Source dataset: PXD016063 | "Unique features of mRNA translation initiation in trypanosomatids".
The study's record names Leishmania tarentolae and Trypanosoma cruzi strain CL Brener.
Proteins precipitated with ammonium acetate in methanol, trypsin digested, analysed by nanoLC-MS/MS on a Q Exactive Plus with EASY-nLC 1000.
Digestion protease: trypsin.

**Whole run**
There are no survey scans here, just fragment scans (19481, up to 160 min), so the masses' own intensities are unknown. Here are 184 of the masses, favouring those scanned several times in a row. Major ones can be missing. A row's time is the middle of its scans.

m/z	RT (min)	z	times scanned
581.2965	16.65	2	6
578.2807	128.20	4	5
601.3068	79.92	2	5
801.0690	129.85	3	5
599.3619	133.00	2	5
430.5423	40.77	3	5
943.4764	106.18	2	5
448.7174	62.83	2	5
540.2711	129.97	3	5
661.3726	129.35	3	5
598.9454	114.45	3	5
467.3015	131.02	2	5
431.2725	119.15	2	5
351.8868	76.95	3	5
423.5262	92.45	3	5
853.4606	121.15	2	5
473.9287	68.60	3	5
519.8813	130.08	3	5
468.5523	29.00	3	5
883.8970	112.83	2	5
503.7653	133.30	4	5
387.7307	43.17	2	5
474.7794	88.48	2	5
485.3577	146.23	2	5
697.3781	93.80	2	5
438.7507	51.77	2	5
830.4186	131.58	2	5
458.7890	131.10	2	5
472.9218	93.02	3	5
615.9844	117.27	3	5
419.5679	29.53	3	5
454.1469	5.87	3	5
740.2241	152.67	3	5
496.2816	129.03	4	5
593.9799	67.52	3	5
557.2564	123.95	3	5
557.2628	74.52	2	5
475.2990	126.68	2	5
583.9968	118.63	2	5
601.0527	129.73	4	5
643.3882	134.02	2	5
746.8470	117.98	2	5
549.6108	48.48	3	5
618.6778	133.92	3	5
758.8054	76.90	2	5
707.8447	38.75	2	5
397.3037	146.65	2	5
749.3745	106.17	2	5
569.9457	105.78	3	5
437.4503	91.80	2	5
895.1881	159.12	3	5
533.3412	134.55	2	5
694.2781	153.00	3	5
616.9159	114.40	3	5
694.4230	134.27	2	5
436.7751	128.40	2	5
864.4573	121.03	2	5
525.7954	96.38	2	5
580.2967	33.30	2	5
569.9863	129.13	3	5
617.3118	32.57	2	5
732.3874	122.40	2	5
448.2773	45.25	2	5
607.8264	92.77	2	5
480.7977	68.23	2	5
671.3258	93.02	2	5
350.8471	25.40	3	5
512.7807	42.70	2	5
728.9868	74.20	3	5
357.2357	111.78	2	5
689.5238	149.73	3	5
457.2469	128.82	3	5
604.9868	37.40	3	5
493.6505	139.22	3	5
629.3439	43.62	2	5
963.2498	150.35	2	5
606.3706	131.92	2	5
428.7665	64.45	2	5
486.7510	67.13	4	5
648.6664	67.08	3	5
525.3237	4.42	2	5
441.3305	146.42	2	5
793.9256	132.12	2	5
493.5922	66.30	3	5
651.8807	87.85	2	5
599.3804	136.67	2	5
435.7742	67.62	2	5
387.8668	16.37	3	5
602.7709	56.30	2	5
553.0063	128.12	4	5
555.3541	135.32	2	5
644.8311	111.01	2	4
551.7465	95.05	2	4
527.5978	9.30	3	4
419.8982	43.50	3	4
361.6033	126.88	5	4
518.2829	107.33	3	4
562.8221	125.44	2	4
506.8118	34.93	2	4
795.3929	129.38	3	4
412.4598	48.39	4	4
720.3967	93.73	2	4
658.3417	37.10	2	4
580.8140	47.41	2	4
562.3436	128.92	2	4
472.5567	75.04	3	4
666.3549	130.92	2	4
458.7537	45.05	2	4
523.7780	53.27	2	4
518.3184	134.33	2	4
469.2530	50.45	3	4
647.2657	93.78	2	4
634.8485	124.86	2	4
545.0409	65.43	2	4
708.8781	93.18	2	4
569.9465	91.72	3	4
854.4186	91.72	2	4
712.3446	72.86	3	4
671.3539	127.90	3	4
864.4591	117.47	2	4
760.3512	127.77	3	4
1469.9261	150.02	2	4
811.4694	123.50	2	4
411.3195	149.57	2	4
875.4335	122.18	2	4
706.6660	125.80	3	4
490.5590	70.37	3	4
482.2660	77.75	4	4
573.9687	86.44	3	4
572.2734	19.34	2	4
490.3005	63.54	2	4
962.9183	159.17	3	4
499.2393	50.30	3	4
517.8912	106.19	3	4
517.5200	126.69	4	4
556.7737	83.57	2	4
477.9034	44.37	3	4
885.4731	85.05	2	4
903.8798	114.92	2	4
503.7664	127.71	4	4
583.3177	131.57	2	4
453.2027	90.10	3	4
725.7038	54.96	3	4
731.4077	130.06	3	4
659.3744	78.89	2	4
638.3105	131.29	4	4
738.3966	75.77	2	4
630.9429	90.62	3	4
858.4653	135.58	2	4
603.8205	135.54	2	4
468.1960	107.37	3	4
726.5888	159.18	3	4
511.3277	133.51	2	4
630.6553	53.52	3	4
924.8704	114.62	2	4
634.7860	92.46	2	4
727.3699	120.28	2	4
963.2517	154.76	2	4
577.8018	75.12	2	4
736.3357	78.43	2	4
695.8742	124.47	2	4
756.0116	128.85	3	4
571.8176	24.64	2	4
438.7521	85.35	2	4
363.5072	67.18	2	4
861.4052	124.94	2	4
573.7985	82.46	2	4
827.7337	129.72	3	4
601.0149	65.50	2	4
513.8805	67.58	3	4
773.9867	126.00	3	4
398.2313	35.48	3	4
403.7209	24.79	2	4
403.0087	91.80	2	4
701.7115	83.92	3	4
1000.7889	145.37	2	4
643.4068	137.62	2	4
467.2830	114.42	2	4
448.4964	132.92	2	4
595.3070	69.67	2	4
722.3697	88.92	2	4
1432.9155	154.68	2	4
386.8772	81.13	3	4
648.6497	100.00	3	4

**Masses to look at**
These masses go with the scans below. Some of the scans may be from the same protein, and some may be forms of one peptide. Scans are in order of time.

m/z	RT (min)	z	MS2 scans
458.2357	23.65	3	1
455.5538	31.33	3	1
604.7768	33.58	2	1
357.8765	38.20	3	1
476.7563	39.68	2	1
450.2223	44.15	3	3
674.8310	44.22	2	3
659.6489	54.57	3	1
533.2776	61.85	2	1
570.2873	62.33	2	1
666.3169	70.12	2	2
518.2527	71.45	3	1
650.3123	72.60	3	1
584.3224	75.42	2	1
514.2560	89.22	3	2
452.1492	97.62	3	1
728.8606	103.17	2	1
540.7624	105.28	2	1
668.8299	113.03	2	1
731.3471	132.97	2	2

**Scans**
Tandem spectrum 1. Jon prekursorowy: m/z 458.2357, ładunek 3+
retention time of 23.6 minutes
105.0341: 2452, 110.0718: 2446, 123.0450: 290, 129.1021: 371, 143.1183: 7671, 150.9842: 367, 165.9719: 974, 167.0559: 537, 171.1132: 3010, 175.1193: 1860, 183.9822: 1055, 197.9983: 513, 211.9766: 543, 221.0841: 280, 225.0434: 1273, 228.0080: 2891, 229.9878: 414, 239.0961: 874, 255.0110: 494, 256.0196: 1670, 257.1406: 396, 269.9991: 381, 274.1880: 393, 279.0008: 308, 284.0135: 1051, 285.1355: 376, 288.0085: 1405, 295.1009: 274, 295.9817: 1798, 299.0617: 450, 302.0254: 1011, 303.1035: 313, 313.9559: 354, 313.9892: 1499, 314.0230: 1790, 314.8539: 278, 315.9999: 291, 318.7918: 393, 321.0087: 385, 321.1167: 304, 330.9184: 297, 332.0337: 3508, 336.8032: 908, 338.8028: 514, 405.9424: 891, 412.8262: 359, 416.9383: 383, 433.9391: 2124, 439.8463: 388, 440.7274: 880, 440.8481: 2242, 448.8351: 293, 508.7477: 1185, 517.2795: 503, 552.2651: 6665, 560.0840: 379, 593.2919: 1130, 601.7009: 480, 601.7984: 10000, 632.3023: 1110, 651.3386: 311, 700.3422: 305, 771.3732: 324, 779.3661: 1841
Peaks accounted for: 175.1193 y1, 508.7477 y9^2, 552.2651 y10^2, 601.7984 y11^2, 651.3386 y12^2, 171.1132 b2, 700.3422 y6-17, 771.3732 y7-17, 143.1183 a2
Best candidate: AVVSNNAAERGER, probability 0.99
Source protein: Uncharacterized protein (Tc00.1047053507711.280, Q4DZQ0, Trypanosoma cruzi)

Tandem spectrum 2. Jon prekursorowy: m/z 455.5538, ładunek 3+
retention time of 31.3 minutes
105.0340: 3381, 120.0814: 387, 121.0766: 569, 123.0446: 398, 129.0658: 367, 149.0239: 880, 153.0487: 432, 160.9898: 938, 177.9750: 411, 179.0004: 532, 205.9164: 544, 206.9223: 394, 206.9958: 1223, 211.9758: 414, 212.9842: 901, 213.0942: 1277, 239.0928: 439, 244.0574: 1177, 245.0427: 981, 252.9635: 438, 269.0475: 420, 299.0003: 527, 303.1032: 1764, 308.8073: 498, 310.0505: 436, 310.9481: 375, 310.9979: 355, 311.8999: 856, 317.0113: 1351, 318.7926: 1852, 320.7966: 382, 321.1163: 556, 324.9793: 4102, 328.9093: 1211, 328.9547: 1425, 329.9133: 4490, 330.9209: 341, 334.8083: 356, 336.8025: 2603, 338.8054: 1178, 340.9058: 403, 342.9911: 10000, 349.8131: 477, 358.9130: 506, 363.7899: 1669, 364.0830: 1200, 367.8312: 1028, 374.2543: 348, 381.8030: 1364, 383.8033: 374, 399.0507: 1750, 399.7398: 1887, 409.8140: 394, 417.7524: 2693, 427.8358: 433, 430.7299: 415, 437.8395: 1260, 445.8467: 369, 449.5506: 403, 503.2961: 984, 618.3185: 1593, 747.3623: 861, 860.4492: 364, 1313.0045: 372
Peaks accounted for: 374.2543 y3, 503.2961 y4, 618.3185 y5, 747.3623 y6, 860.4492 y7, 430.7299 y7^2, 449.5506 p-18^3
Best candidate: QQTM(ox)LEDEAKR, probability 0.90
Source protein: Uncharacterized protein (Tc00.1047053506753.180, Q4DLX2, Trypanosoma cruzi)

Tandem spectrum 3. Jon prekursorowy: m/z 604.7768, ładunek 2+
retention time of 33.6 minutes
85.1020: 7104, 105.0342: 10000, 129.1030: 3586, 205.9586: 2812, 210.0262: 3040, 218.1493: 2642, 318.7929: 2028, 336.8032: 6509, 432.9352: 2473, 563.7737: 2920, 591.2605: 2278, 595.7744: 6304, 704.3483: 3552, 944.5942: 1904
Against scan 2, the neutral mass is about 156.10 Da lighter. Moved by the same mass: scan 2's y3 to 218.1493 (y2 here), y6 to 591.2605 (y5 here), y7 to 704.3483 (y6 here).
Peaks accounted for: 218.1493 y2, 591.2605 y5, 704.3483 y6, 129.1030 y1-18, 595.7744 p-18^2
Best candidate: QQTM(ox)LEDEAK, probability 0.90
Source protein: Uncharacterized protein (Tc00.1047053506753.180, Q4DLX2, Trypanosoma cruzi)

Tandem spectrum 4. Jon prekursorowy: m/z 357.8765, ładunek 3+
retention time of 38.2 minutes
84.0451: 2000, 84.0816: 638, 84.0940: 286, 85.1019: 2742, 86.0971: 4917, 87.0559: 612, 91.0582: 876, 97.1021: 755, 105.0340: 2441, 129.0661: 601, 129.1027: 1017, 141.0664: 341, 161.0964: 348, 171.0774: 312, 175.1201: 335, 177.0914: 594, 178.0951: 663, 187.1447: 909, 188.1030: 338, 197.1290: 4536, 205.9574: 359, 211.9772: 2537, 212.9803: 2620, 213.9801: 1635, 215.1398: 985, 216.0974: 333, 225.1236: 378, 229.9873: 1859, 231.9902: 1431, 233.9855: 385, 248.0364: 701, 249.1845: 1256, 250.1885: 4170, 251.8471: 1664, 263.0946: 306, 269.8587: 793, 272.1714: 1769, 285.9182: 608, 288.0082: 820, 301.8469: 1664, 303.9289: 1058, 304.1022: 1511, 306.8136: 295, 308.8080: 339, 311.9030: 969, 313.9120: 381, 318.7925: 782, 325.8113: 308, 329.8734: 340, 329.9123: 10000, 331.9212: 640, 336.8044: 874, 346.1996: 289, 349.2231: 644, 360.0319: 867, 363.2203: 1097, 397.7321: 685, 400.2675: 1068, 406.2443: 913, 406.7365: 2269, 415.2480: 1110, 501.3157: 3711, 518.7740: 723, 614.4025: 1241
Peaks accounted for: 175.1201 y1, 272.1714 y2, 400.2675 y3, 501.3157 y4, 614.4025 y5, 415.2480 y7^2, 349.2231 y6-18^2, 406.2443 y7-18^2, 406.7365 y7-17^2, 225.1236 b2-18, 215.1398 a2, 84.0451 imm. E-18, 84.0816 imm. K-17, 86.0971 imm. L/I, 87.0559 imm. N
Best candidate: ELNTLTKPR, probability 0.99
Source protein: Uncharacterized protein (Tc00.1047053509047.14, Q4D6E1, Trypanosoma cruzi)

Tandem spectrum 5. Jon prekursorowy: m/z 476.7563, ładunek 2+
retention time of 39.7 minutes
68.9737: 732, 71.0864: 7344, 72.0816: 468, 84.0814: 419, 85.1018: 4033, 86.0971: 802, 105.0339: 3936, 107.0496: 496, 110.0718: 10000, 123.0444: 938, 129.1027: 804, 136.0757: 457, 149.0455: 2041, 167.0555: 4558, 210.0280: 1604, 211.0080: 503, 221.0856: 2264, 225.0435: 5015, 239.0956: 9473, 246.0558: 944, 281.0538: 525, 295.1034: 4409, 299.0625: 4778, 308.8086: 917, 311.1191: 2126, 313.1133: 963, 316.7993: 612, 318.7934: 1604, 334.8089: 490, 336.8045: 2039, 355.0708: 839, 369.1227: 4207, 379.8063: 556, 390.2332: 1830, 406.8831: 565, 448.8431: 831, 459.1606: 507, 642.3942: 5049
Peaks accounted for: -
Best candidate: no confident match

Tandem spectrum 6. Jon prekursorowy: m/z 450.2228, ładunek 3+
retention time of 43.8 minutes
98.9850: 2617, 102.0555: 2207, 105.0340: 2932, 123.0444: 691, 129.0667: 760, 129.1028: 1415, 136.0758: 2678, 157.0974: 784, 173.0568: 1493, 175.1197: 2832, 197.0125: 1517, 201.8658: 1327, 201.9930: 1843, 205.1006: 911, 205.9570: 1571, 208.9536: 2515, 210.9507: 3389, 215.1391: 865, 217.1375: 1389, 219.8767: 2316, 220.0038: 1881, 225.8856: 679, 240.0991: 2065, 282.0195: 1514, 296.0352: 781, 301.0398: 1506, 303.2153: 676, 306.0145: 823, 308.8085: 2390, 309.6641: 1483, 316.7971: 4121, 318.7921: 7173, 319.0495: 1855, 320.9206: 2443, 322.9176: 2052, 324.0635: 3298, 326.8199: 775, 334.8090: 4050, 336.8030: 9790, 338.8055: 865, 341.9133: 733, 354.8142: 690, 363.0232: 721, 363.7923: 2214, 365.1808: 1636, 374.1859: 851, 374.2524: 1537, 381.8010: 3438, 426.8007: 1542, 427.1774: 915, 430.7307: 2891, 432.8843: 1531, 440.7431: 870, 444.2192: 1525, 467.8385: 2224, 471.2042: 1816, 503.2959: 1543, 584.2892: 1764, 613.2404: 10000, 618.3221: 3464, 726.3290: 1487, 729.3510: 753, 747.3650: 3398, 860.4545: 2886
Relative to scan 2, the neutral mass is about 15.99 Da lighter. Shared peaks include scan 2's y3, y4, y5, y6, y7 and y7^2.
Peaks accounted for: 175.1197 y1, 303.2153 y2, 374.2524 y3, 503.2959 y4, 618.3221 y5, 309.6641 y5^2, 747.3650 y6, 374.1859 y6^2, 860.4545 y7, 430.7307 y7^2, 729.3510 y6-18, 365.1808 y6-18^2, 240.0991 b2-17, 471.2042 b4-18, 584.2892 b5-18, 444.2192 p-18^3, 102.0555 imm. E
Best candidate: QQTMLEDEAKR, probability 0.99
Source protein: Uncharacterized protein (Tc00.1047053506753.180, Q4DLX2, Trypanosoma cruzi)

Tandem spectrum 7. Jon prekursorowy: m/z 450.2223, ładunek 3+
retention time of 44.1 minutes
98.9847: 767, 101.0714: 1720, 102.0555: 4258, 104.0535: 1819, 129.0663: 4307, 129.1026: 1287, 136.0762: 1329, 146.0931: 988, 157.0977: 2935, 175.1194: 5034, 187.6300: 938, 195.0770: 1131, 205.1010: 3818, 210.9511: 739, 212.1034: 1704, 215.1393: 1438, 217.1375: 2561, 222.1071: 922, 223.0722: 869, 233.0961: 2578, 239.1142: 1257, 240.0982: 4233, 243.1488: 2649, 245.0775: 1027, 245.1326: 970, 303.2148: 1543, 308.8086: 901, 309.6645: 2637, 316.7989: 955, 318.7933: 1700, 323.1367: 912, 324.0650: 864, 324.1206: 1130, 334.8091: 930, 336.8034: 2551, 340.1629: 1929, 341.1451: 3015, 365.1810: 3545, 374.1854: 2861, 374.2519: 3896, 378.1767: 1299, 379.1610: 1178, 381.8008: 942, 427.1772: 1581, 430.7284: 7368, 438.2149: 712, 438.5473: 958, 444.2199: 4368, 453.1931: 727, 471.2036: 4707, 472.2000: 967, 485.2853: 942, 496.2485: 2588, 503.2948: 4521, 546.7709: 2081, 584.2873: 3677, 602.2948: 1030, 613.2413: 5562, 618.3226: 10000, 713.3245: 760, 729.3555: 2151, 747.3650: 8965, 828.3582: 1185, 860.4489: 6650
The same precursor as scan 6 and at about the same time. The peaks in common include that scan's y3, y4, y5, y5^2, y6, y6^2, y7 and y7^2.
Peaks accounted for: 175.1194 y1, 303.2148 y2, 374.2519 y3, 187.6300 y3^2, 503.2948 y4, 618.3226 y5, 309.6645 y5^2, 747.3650 y6, 374.1854 y6^2, 860.4489 y7, 430.7284 y7^2, 496.2485 y8^2, 546.7709 y9^2, 602.2948 b5, 485.2853 y4-18, 243.1488 y4-18^2, 729.3555 y6-18, 365.1810 y6-18^2, 239.1142 b2-18, 240.0982 b2-17, 340.1629 b3-18, 341.1451 b3-17, 471.2036 b4-18, 584.2873 b5-18, 713.3245 b6-18, 828.3582 b7-18, 101.0714 a1, 444.2199 p-18^3, 205.1010 int. TM-28, 217.1375 int. ML-28, 233.0961 int. TM, 245.0775 int. ED, 245.1326 int. ML, 102.0555 imm. E, 104.0535 imm. M
Best candidate: QQTMLEDEAKR, probability 0.99
Source protein: Uncharacterized protein (Tc00.1047053506753.180, Q4DLX2, Trypanosoma cruzi)

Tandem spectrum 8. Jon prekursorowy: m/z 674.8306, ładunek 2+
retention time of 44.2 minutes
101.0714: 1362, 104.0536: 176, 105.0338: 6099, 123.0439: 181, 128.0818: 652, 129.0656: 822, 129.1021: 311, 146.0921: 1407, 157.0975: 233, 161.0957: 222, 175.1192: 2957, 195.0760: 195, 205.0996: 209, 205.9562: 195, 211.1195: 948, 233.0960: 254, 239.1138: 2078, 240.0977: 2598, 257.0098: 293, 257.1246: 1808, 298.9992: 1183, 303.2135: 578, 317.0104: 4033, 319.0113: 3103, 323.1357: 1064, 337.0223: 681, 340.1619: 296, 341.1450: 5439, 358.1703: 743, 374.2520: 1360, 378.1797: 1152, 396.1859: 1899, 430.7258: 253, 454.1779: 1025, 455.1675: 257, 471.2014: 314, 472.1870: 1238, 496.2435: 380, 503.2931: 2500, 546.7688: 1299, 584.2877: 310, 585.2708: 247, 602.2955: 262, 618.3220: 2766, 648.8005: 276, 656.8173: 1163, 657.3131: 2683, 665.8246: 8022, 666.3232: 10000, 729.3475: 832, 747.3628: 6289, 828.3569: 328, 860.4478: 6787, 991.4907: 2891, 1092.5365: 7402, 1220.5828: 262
Same neutral mass as scan 6, at another charge and at about the same time. The peaks in common include that scan's y1, y2, y3, y4, y5, y6, y7 and y7^2.
Peaks accounted for: 175.1192 y1, 303.2135 y2, 374.2520 y3, 503.2931 y4, 618.3220 y5, 747.3628 y6, 860.4478 y7, 430.7258 y7^2, 991.4907 y8, 496.2435 y8^2, 1092.5365 y9, 546.7688 y9^2, 1220.5828 y10, 257.1246 b2, 358.1703 b3, 602.2955 b5, 729.3475 y6-18, 239.1138 b2-18, 240.0977 b2-17, 340.1619 b3-18, 341.1450 b3-17, 471.2014 b4-18, 472.1870 b4-17, 584.2877 b5-18, 585.2708 b5-17, 828.3569 b7-18, 101.0714 a1, 665.8246 p-18^2, 666.3232 p-17^2, 205.0996 int. TM-28, 233.0960 int. TM, 104.0536 imm. M
Best candidate: QQTMLEDEAKR, probability 0.99
Source protein: Uncharacterized protein (Tc00.1047053506753.180, Q4DLX2, Trypanosoma cruzi)

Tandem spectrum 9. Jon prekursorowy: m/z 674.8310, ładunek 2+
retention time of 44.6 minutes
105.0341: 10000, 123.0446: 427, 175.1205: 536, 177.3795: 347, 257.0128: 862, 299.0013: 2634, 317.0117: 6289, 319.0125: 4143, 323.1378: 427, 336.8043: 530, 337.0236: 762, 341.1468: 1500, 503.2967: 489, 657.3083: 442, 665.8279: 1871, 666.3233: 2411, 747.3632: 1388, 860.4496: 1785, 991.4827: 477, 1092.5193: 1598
The same precursor as scan 8 and at about the same time. The peaks in common include scan 8's y1, y4, y6, y7, y8 and y9.
Peaks accounted for: 175.1205 y1, 503.2967 y4, 747.3632 y6, 860.4496 y7, 991.4827 y8, 1092.5193 y9, 341.1468 b3-17, 665.8279 p-18^2, 666.3233 p-17^2
Best candidate: QQTMLEDEAKR, probability 0.99
Source protein: Uncharacterized protein (Tc00.1047053506753.180, Q4DLX2, Trypanosoma cruzi)

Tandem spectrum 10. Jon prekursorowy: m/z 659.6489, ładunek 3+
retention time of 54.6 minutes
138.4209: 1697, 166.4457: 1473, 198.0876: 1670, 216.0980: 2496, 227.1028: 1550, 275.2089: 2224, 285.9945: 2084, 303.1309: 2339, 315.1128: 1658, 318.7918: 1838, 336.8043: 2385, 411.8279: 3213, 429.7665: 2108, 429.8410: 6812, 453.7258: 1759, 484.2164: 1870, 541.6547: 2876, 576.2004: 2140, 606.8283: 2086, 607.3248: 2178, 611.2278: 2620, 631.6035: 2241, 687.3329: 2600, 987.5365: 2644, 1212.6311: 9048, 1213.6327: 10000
Peaks accounted for: 275.2089 y2, 1212.6311 y10, 216.0980 b2, 303.1309 b3, 198.0876 b2-18, 484.2164 b5-18, 1213.6327 y10 iso1
Best candidate: QSSQATC(cam)PESGQLYYKK picked at isotope +2, probability 0.90
Source protein: Uncharacterized protein (Tc00.1047053507711.280, Q4DZQ0, Trypanosoma cruzi)

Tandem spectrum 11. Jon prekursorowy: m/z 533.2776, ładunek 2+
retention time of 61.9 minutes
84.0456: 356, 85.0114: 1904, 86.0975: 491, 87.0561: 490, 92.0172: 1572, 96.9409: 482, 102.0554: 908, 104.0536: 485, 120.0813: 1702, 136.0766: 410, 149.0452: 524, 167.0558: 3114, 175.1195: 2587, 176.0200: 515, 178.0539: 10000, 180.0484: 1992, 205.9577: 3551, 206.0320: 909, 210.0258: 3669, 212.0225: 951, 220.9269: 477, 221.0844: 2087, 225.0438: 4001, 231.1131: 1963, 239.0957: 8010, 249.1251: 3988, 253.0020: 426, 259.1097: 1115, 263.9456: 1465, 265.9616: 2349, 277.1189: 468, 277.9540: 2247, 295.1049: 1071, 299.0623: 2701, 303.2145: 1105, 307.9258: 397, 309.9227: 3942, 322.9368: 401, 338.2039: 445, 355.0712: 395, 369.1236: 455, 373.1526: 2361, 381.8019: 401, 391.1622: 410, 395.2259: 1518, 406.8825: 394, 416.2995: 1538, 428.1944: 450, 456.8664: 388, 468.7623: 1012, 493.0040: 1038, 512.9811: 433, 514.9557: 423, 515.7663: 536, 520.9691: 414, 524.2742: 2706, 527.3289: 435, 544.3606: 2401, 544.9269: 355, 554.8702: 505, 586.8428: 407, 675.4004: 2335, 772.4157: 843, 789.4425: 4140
Peaks accounted for: 175.1195 y1, 303.2145 y2, 416.2995 y3, 544.3606 y4, 675.4004 y5, 338.2039 y5^2, 789.4425 y6, 395.2259 y6^2, 468.7623 y7^2, 277.1189 b2, 391.1622 b3, 527.3289 y4-17, 772.4157 y6-17, 259.1097 b2-18, 373.1526 b3-18, 102.0554 a1, 249.1251 a2, 524.2742 p-18^2, 84.0456 imm. E-18, 86.0975 imm. L/I, 87.0561 imm. N, 104.0536 imm. M, 120.0813 imm. F
Best candidate: EFNMQLKR, probability 0.99
Source protein: Uncharacterized protein (Tc00.1047053506753.180, Q4DLX2, Trypanosoma cruzi)

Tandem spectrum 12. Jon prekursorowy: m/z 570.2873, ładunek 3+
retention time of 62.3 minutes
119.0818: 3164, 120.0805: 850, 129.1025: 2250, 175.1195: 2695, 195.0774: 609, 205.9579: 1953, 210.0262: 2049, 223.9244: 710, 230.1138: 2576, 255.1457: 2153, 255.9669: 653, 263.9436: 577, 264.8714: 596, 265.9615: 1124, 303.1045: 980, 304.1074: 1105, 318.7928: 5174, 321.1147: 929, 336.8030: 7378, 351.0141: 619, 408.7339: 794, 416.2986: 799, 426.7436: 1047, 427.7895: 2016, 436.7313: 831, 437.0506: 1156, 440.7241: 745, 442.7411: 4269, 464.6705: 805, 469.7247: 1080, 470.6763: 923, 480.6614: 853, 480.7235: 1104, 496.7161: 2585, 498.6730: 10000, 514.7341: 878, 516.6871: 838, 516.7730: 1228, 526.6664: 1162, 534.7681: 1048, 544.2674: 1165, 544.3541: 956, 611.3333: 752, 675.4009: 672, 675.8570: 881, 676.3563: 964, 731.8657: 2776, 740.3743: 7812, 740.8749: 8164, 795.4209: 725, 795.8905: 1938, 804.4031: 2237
Against scan 11, this peptide measures about 643.30 Da heavier. Recurring here: that scan's y1, y3, y4 and y5.
Peaks accounted for: 175.1195 y1, 416.2986 y3, 544.3541 y4, 675.4009 y5, 611.3333 y9^2, 675.8570 y10^2, 740.3743 y11^2, 804.4031 y12^2, 230.1138 b2, 731.8657 y11-17^2, 795.8905 y12-17^2, 120.0805 imm. F, 676.3563 y10^2 iso1, 740.8749 y11^2 iso1
Best candidate: TQEEREFNMQLKR, probability 0.99
Source protein: Uncharacterized protein (Tc00.1047053506753.180, Q4DLX2, Trypanosoma cruzi)

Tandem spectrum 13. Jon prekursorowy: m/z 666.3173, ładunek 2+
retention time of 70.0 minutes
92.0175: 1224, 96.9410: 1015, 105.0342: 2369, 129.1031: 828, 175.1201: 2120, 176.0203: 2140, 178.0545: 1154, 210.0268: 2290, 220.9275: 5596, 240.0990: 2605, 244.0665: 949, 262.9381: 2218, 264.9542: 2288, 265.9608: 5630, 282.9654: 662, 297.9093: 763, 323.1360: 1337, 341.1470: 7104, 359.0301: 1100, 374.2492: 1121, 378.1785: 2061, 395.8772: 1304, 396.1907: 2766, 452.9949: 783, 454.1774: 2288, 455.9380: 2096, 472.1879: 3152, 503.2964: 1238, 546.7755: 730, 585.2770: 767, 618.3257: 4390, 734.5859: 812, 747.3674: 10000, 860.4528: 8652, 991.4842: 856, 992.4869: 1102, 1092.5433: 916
Compared with scan 7, the neutral mass is about 17.03 Da lighter. Recurring here: that scan's y1, y3, y4, y5, y6, y7 and y9^2. Shifted by that mass: that scan's b5 to 585.2770.
Peaks accounted for: 175.1201 y1, 374.2492 y3, 503.2964 y4, 618.3257 y5, 747.3674 y6, 860.4528 y7, 991.4842 y8, 1092.5433 y9, 546.7755 y9^2, 240.0990 b2, 341.1470 b3, 472.1879 b4, 585.2770 b5, 323.1360 b3-18, 454.1774 b4-18
Best candidate: (pyro)-QQTMLEDEAKR, probability 0.99
Source protein: Uncharacterized protein (Tc00.1047053506753.180, Q4DLX2, Trypanosoma cruzi)

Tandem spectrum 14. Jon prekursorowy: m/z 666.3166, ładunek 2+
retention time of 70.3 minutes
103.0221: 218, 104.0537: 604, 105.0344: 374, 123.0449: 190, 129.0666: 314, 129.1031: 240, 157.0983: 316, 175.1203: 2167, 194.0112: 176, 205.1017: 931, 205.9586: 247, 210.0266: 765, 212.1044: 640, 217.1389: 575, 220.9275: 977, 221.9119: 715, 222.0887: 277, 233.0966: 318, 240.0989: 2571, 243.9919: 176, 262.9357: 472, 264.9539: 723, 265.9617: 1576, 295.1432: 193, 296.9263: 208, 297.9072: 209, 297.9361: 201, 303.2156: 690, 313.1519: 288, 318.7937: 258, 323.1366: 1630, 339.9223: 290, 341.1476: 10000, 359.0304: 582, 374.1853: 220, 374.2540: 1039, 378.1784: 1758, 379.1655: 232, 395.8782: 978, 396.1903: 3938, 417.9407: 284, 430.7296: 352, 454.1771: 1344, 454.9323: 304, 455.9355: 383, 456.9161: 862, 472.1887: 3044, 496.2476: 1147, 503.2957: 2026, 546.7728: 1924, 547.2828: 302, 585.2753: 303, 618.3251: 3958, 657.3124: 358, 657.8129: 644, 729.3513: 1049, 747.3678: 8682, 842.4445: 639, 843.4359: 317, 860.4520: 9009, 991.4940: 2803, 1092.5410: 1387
The same precursor as scan 13 and at about the same time. Shared peaks include that scan's y3, y4, y5, y6, y7, y8, y9 and y9^2.
Peaks accounted for: 175.1203 y1, 303.2156 y2, 374.2540 y3, 503.2957 y4, 618.3251 y5, 747.3678 y6, 374.1853 y6^2, 860.4520 y7, 430.7296 y7^2, 991.4940 y8, 496.2476 y8^2, 1092.5410 y9, 546.7728 y9^2, 240.0989 b2, 341.1476 b3, 472.1887 b4, 585.2753 b5, 729.3513 y6-18, 842.4445 y7-18, 222.0887 b2-18, 323.1366 b3-18, 454.1771 b4-18, 212.1044 a2, 313.1519 a3, 657.3124 p-18^2, 657.8129 p-17^2, 205.1017 int. TM-28, 233.0966 int. TM, 104.0537 imm. M
Best candidate: (pyro)-QQTMLEDEAKR, probability 0.99
Source protein: Uncharacterized protein (Tc00.1047053506753.180, Q4DLX2, Trypanosoma cruzi)

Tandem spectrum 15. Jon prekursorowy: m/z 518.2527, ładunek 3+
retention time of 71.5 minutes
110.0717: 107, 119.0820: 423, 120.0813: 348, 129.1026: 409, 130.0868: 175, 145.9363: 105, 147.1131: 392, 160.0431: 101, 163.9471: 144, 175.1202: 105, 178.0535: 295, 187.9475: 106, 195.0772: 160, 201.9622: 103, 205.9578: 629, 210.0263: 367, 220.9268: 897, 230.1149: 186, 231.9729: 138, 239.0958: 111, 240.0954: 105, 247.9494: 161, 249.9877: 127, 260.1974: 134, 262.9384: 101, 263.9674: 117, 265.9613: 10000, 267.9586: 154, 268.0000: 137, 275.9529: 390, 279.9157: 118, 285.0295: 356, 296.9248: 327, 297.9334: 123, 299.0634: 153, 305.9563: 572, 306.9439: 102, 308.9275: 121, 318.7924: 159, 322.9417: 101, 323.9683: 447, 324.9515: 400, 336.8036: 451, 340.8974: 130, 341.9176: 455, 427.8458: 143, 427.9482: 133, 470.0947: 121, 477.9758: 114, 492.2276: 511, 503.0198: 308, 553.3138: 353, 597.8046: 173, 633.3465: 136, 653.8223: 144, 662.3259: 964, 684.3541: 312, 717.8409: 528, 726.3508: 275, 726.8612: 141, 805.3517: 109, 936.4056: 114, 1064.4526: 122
Compared with scan 12, the neutral mass is about 156.10 Da lighter. Shared peaks include that scan's b2. Shifted by that mass, divided by the ion's charge: scan 12's y3 to 260.1974 (y2 here), y10^2 to 597.8046 (y9^2 here), y11^2 to 662.3259 (y10^2 here), y12^2 to 726.3508 (y11^2 here).
Peaks accounted for: 147.1131 y1, 260.1974 y2, 633.3465 y5, 597.8046 y9^2, 662.3259 y10^2, 726.3508 y11^2, 230.1149 b2, 129.1026 y1-18, 130.0868 y1-17, 653.8223 y10-17^2, 717.8409 y11-17^2, 120.0813 imm. F
Best candidate: TQEEREFNMQLK, probability 0.90
Source protein: Uncharacterized protein (Tc00.1047053506753.180, Q4DLX2, Trypanosoma cruzi)

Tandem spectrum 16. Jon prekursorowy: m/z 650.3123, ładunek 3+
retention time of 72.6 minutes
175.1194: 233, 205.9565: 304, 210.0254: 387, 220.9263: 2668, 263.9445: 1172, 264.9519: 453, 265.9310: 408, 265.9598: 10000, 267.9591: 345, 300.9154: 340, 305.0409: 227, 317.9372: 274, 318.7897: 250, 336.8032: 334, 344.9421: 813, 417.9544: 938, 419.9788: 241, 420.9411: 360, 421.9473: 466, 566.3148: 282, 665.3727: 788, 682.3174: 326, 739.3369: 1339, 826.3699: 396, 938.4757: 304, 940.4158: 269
Peaks accounted for: 175.1194 y1, 682.3174 y5, 739.3369 y6, 826.3699 y7, 940.4158 y8, 566.3148 b5, 665.3727 b6, 938.4757 b9
Best candidate: LMLHAVSEGANSGSEQYR, probability 0.90
Source protein: Uncharacterized protein (Tc00.1047053507711.280, Q4DZQ0, Trypanosoma cruzi)

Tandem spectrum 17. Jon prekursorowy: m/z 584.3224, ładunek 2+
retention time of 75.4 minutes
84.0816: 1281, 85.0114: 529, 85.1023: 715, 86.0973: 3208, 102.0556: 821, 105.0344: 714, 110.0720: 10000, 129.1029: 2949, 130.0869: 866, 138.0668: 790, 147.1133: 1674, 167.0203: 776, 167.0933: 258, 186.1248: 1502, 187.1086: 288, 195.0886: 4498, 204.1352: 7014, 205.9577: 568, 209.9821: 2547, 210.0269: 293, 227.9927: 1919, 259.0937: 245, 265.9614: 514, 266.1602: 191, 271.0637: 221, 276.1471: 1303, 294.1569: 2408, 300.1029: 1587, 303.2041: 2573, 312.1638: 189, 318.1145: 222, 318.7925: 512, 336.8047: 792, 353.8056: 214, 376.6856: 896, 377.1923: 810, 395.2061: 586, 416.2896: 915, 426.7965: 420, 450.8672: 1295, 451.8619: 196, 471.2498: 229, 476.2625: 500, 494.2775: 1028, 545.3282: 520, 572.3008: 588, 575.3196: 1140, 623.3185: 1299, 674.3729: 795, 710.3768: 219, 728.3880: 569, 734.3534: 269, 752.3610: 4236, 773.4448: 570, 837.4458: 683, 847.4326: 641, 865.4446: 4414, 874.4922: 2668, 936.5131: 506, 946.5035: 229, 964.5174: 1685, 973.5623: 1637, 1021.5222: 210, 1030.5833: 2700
Peaks accounted for: 147.1133 y1, 204.1352 y2, 303.2041 y3, 416.2896 y4, 545.3282 y5, 674.3729 y6, 773.4448 y7, 874.4922 y8, 973.5623 y9, 1030.5833 y10, 195.0886 b2, 294.1569 b3, 395.2061 b4, 494.2775 b5, 623.3185 b6, 312.1638 b6^2, 752.3610 b7, 376.6856 b7^2, 865.4446 b8, 964.5174 b9, 129.1029 y1-18, 130.0869 y1-17, 186.1248 y2-18, 187.1086 y2-17, 276.1471 b3-18, 377.1923 b4-18, 476.2625 b5-18, 734.3534 b7-18, 847.4326 b8-18, 946.5035 b9-18, 167.0933 a2, 266.1602 a3, 837.4458 a8, 936.5131 a9, 575.3196 p-18^2, 259.0937 int. EE, 471.2498 int. VEEL, 84.0816 imm. K-17, 86.0973 imm. L/I, 102.0556 imm. E, 110.0720 imm. H
Best candidate: HGVTVEELVGK, probability 0.99
Source protein: Uncharacterized protein (Tc00.1047053506753.180, Q4DLX2, Trypanosoma cruzi)

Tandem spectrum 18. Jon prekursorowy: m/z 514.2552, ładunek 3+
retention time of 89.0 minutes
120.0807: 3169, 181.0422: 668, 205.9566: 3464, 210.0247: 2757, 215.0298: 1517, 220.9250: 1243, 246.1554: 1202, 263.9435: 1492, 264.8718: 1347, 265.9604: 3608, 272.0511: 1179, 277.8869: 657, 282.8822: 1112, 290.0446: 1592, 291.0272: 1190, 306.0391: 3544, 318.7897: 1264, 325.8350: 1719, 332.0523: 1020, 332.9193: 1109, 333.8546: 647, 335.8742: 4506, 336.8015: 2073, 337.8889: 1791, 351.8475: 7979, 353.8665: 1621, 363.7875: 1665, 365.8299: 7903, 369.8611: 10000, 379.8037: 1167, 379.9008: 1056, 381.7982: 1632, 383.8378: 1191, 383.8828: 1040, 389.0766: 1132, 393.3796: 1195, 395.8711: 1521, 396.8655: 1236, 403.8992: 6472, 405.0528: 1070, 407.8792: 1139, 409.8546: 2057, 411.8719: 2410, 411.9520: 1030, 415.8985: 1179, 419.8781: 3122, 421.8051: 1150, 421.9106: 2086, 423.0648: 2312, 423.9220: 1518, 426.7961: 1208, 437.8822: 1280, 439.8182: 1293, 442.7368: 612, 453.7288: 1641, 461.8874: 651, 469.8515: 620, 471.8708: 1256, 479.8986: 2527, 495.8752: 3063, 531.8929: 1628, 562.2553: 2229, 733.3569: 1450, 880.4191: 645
Peaks accounted for: 246.1554 y2, 562.2553 y5, 733.3569 b7, 880.4191 b8, 120.0807 imm. F
Best candidate: SGRGDLFFVNSDAR, probability 0.90
Source protein: Uncharacterized protein (Tc00.1047053507711.280, Q4DZQ0, Trypanosoma cruzi)

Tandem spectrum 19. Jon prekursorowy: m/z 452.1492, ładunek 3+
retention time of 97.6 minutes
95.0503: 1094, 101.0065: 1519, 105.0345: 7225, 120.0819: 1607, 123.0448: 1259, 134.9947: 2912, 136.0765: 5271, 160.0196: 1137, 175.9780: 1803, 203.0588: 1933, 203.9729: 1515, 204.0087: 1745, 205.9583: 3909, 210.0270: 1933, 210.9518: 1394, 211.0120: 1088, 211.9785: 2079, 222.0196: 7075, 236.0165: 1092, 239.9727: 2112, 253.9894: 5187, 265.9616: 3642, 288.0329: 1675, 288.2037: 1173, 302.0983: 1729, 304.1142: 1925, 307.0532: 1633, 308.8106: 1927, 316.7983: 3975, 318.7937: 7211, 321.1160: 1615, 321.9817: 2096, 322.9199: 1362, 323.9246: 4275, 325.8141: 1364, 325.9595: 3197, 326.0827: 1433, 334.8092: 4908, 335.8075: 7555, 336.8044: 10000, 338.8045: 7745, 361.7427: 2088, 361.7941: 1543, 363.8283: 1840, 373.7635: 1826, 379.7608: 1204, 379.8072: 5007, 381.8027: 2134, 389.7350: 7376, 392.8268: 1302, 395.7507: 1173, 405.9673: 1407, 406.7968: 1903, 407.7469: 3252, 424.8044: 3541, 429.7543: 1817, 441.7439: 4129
Peaks accounted for: -
Best candidate: no reliable match

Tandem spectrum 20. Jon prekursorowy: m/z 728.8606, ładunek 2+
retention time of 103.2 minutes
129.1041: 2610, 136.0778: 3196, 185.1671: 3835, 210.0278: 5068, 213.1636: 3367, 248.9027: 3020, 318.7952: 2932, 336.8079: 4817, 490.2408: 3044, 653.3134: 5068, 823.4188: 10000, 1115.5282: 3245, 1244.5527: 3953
Peaks accounted for: 490.2408 y4, 653.3134 y5, 823.4188 y7, 1115.5282 y9, 1244.5527 y10, 213.1636 b2, 185.1671 a2, 136.0778 imm. Y
Best candidate: LVEEYGIYPSMR, probability 0.90
Source protein: Uncharacterized protein (Tc00.1047053508265.40, Q4D774, Trypanosoma cruzi)

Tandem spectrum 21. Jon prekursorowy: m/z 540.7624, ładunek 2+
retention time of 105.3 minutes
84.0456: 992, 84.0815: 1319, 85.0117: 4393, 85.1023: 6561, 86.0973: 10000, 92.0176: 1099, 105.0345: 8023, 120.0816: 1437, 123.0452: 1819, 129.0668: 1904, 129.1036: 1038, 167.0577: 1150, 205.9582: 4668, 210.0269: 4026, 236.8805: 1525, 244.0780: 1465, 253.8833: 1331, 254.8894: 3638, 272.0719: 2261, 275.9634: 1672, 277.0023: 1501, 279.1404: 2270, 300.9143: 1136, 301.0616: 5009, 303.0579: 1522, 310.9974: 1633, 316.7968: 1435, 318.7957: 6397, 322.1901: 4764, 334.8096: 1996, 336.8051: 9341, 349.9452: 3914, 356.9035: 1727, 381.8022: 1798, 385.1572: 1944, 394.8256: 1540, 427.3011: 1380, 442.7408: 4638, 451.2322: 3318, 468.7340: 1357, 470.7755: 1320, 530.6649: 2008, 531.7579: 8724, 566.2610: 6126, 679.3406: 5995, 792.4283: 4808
Peaks accounted for: 322.1901 y2, 451.2322 y3, 566.2610 y4, 679.3406 y5, 792.4283 y6, 272.0719 b2-17, 385.1572 b3-17, 531.7579 p-18^2, 84.0456 imm. E-18, 86.0973 imm. L/I, 120.0816 imm. F
Best candidate: QC(cam)LLDEFR, probability 0.99
Source protein: Uncharacterized protein (Tc00.1047053507711.280, Q4DZQ0, Trypanosoma cruzi)

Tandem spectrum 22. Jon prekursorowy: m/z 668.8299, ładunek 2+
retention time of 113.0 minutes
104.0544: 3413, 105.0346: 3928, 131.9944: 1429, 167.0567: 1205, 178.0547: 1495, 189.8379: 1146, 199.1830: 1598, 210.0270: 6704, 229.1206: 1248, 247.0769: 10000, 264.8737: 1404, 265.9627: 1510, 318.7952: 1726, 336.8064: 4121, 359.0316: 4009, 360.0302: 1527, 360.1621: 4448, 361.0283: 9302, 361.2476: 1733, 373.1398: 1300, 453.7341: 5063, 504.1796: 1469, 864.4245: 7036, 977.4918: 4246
Peaks accounted for: 361.2476 y3, 864.4245 y7, 247.0769 b2, 360.1621 b3, 373.1398 int. DEQ, 504.1796 int. DEQM, 104.0544 imm. M
Best candidate: MDLIDEQMLTK, probability 0.90
Source protein: Uncharacterized protein (Tc00.1047053509047.14, Q4D6E1, Trypanosoma cruzi)

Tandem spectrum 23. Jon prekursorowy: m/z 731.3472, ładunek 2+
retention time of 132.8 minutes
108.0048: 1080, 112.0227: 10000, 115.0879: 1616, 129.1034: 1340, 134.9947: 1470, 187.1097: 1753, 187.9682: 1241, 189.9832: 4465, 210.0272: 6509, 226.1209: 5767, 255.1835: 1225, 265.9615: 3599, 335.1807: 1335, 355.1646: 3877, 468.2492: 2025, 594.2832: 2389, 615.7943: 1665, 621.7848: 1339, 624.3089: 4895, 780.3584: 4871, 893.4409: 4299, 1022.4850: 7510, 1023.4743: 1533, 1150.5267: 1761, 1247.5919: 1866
Peaks accounted for: 335.1807 y3, 594.2832 y6, 780.3584 y7, 893.4409 y8, 1022.4850 y9, 1150.5267 y10, 1247.5919 y11, 624.3089 y11^2, 129.1034 y1-18, 615.7943 y11-17^2, 187.1097 a2, 226.1209 int. PQ, 355.1646 int. PQE, 468.2492 int. PQEL
Best candidate: DVPQELWGMAGMK, probability 0.99
Source protein: Uncharacterized protein (Tc00.1047053506753.180, Q4DLX2, Trypanosoma cruzi)

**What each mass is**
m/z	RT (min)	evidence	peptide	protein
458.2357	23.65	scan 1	AVVSNNAAERGER	Uncharacterized protein (Q4DZQ0)
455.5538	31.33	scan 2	QQTM(ox)LEDEAKR	Uncharacterized protein (Q4DLX2)
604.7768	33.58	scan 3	QQTM(ox)LEDEAK	Uncharacterized protein (Q4DLX2)
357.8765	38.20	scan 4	ELNTLTKPR	Uncharacterized protein (Q4D6E1)
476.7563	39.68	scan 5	unknown	-
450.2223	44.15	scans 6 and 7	QQTMLEDEAKR	Uncharacterized protein (Q4DLX2)
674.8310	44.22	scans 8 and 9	QQTMLEDEAKR	Uncharacterized protein (Q4DLX2)
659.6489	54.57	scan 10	QSSQATC(cam)PESGQLYYKK picked at isotope +2	Uncharacterized protein (Q4DZQ0)
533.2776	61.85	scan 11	EFNMQLKR	Uncharacterized protein (Q4DLX2)
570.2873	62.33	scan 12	TQEEREFNMQLKR	Uncharacterized protein (Q4DLX2)
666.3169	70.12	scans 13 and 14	(pyro)-QQTMLEDEAKR	Uncharacterized protein (Q4DLX2)
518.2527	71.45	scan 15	TQEEREFNMQLK	Uncharacterized protein (Q4DLX2)
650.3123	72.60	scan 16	LMLHAVSEGANSGSEQYR	Uncharacterized protein (Q4DZQ0)
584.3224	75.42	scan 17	HGVTVEELVGK	Uncharacterized protein (Q4DLX2)
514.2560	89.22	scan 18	SGRGDLFFVNSDAR	Uncharacterized protein (Q4DZQ0)
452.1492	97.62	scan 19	unknown	-
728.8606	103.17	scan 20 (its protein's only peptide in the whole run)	LVEEYGIYPSMR	Uncharacterized protein (Q4D774) (rests on one peptide)
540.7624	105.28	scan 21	QC(cam)LLDEFR	Uncharacterized protein (Q4DZQ0)
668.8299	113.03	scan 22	MDLIDEQMLTK	Uncharacterized protein (Q4D6E1)
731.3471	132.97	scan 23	DVPQELWGMAGMK	Uncharacterized protein (Q4DLX2)

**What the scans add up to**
- Scans 1, 10, 16, 18 and 21: 5 peptides of Uncharacterized protein (Tc00.1047053507711.280, Q4DZQ0, Trypanosoma cruzi). These scans cover residues 41-54, 69-103, 301-308 and 316-328 of its 340 residues.
- Scans 2, 3, 6, 7, 8, 9, 11, 12, 13, 14, 15, 17 and 23: 7 peptides of Uncharacterized protein (Tc00.1047053506753.180, Q4DLX2, Trypanosoma cruzi). These scans cover residues 21-33 and 64-98 of its 129 residues.
- Scans 4 and 22: 2 peptides of Uncharacterized protein (Tc00.1047053509047.14, Q4D6E1, Trypanosoma cruzi). These scans cover residues 229-248 of its 262 residues.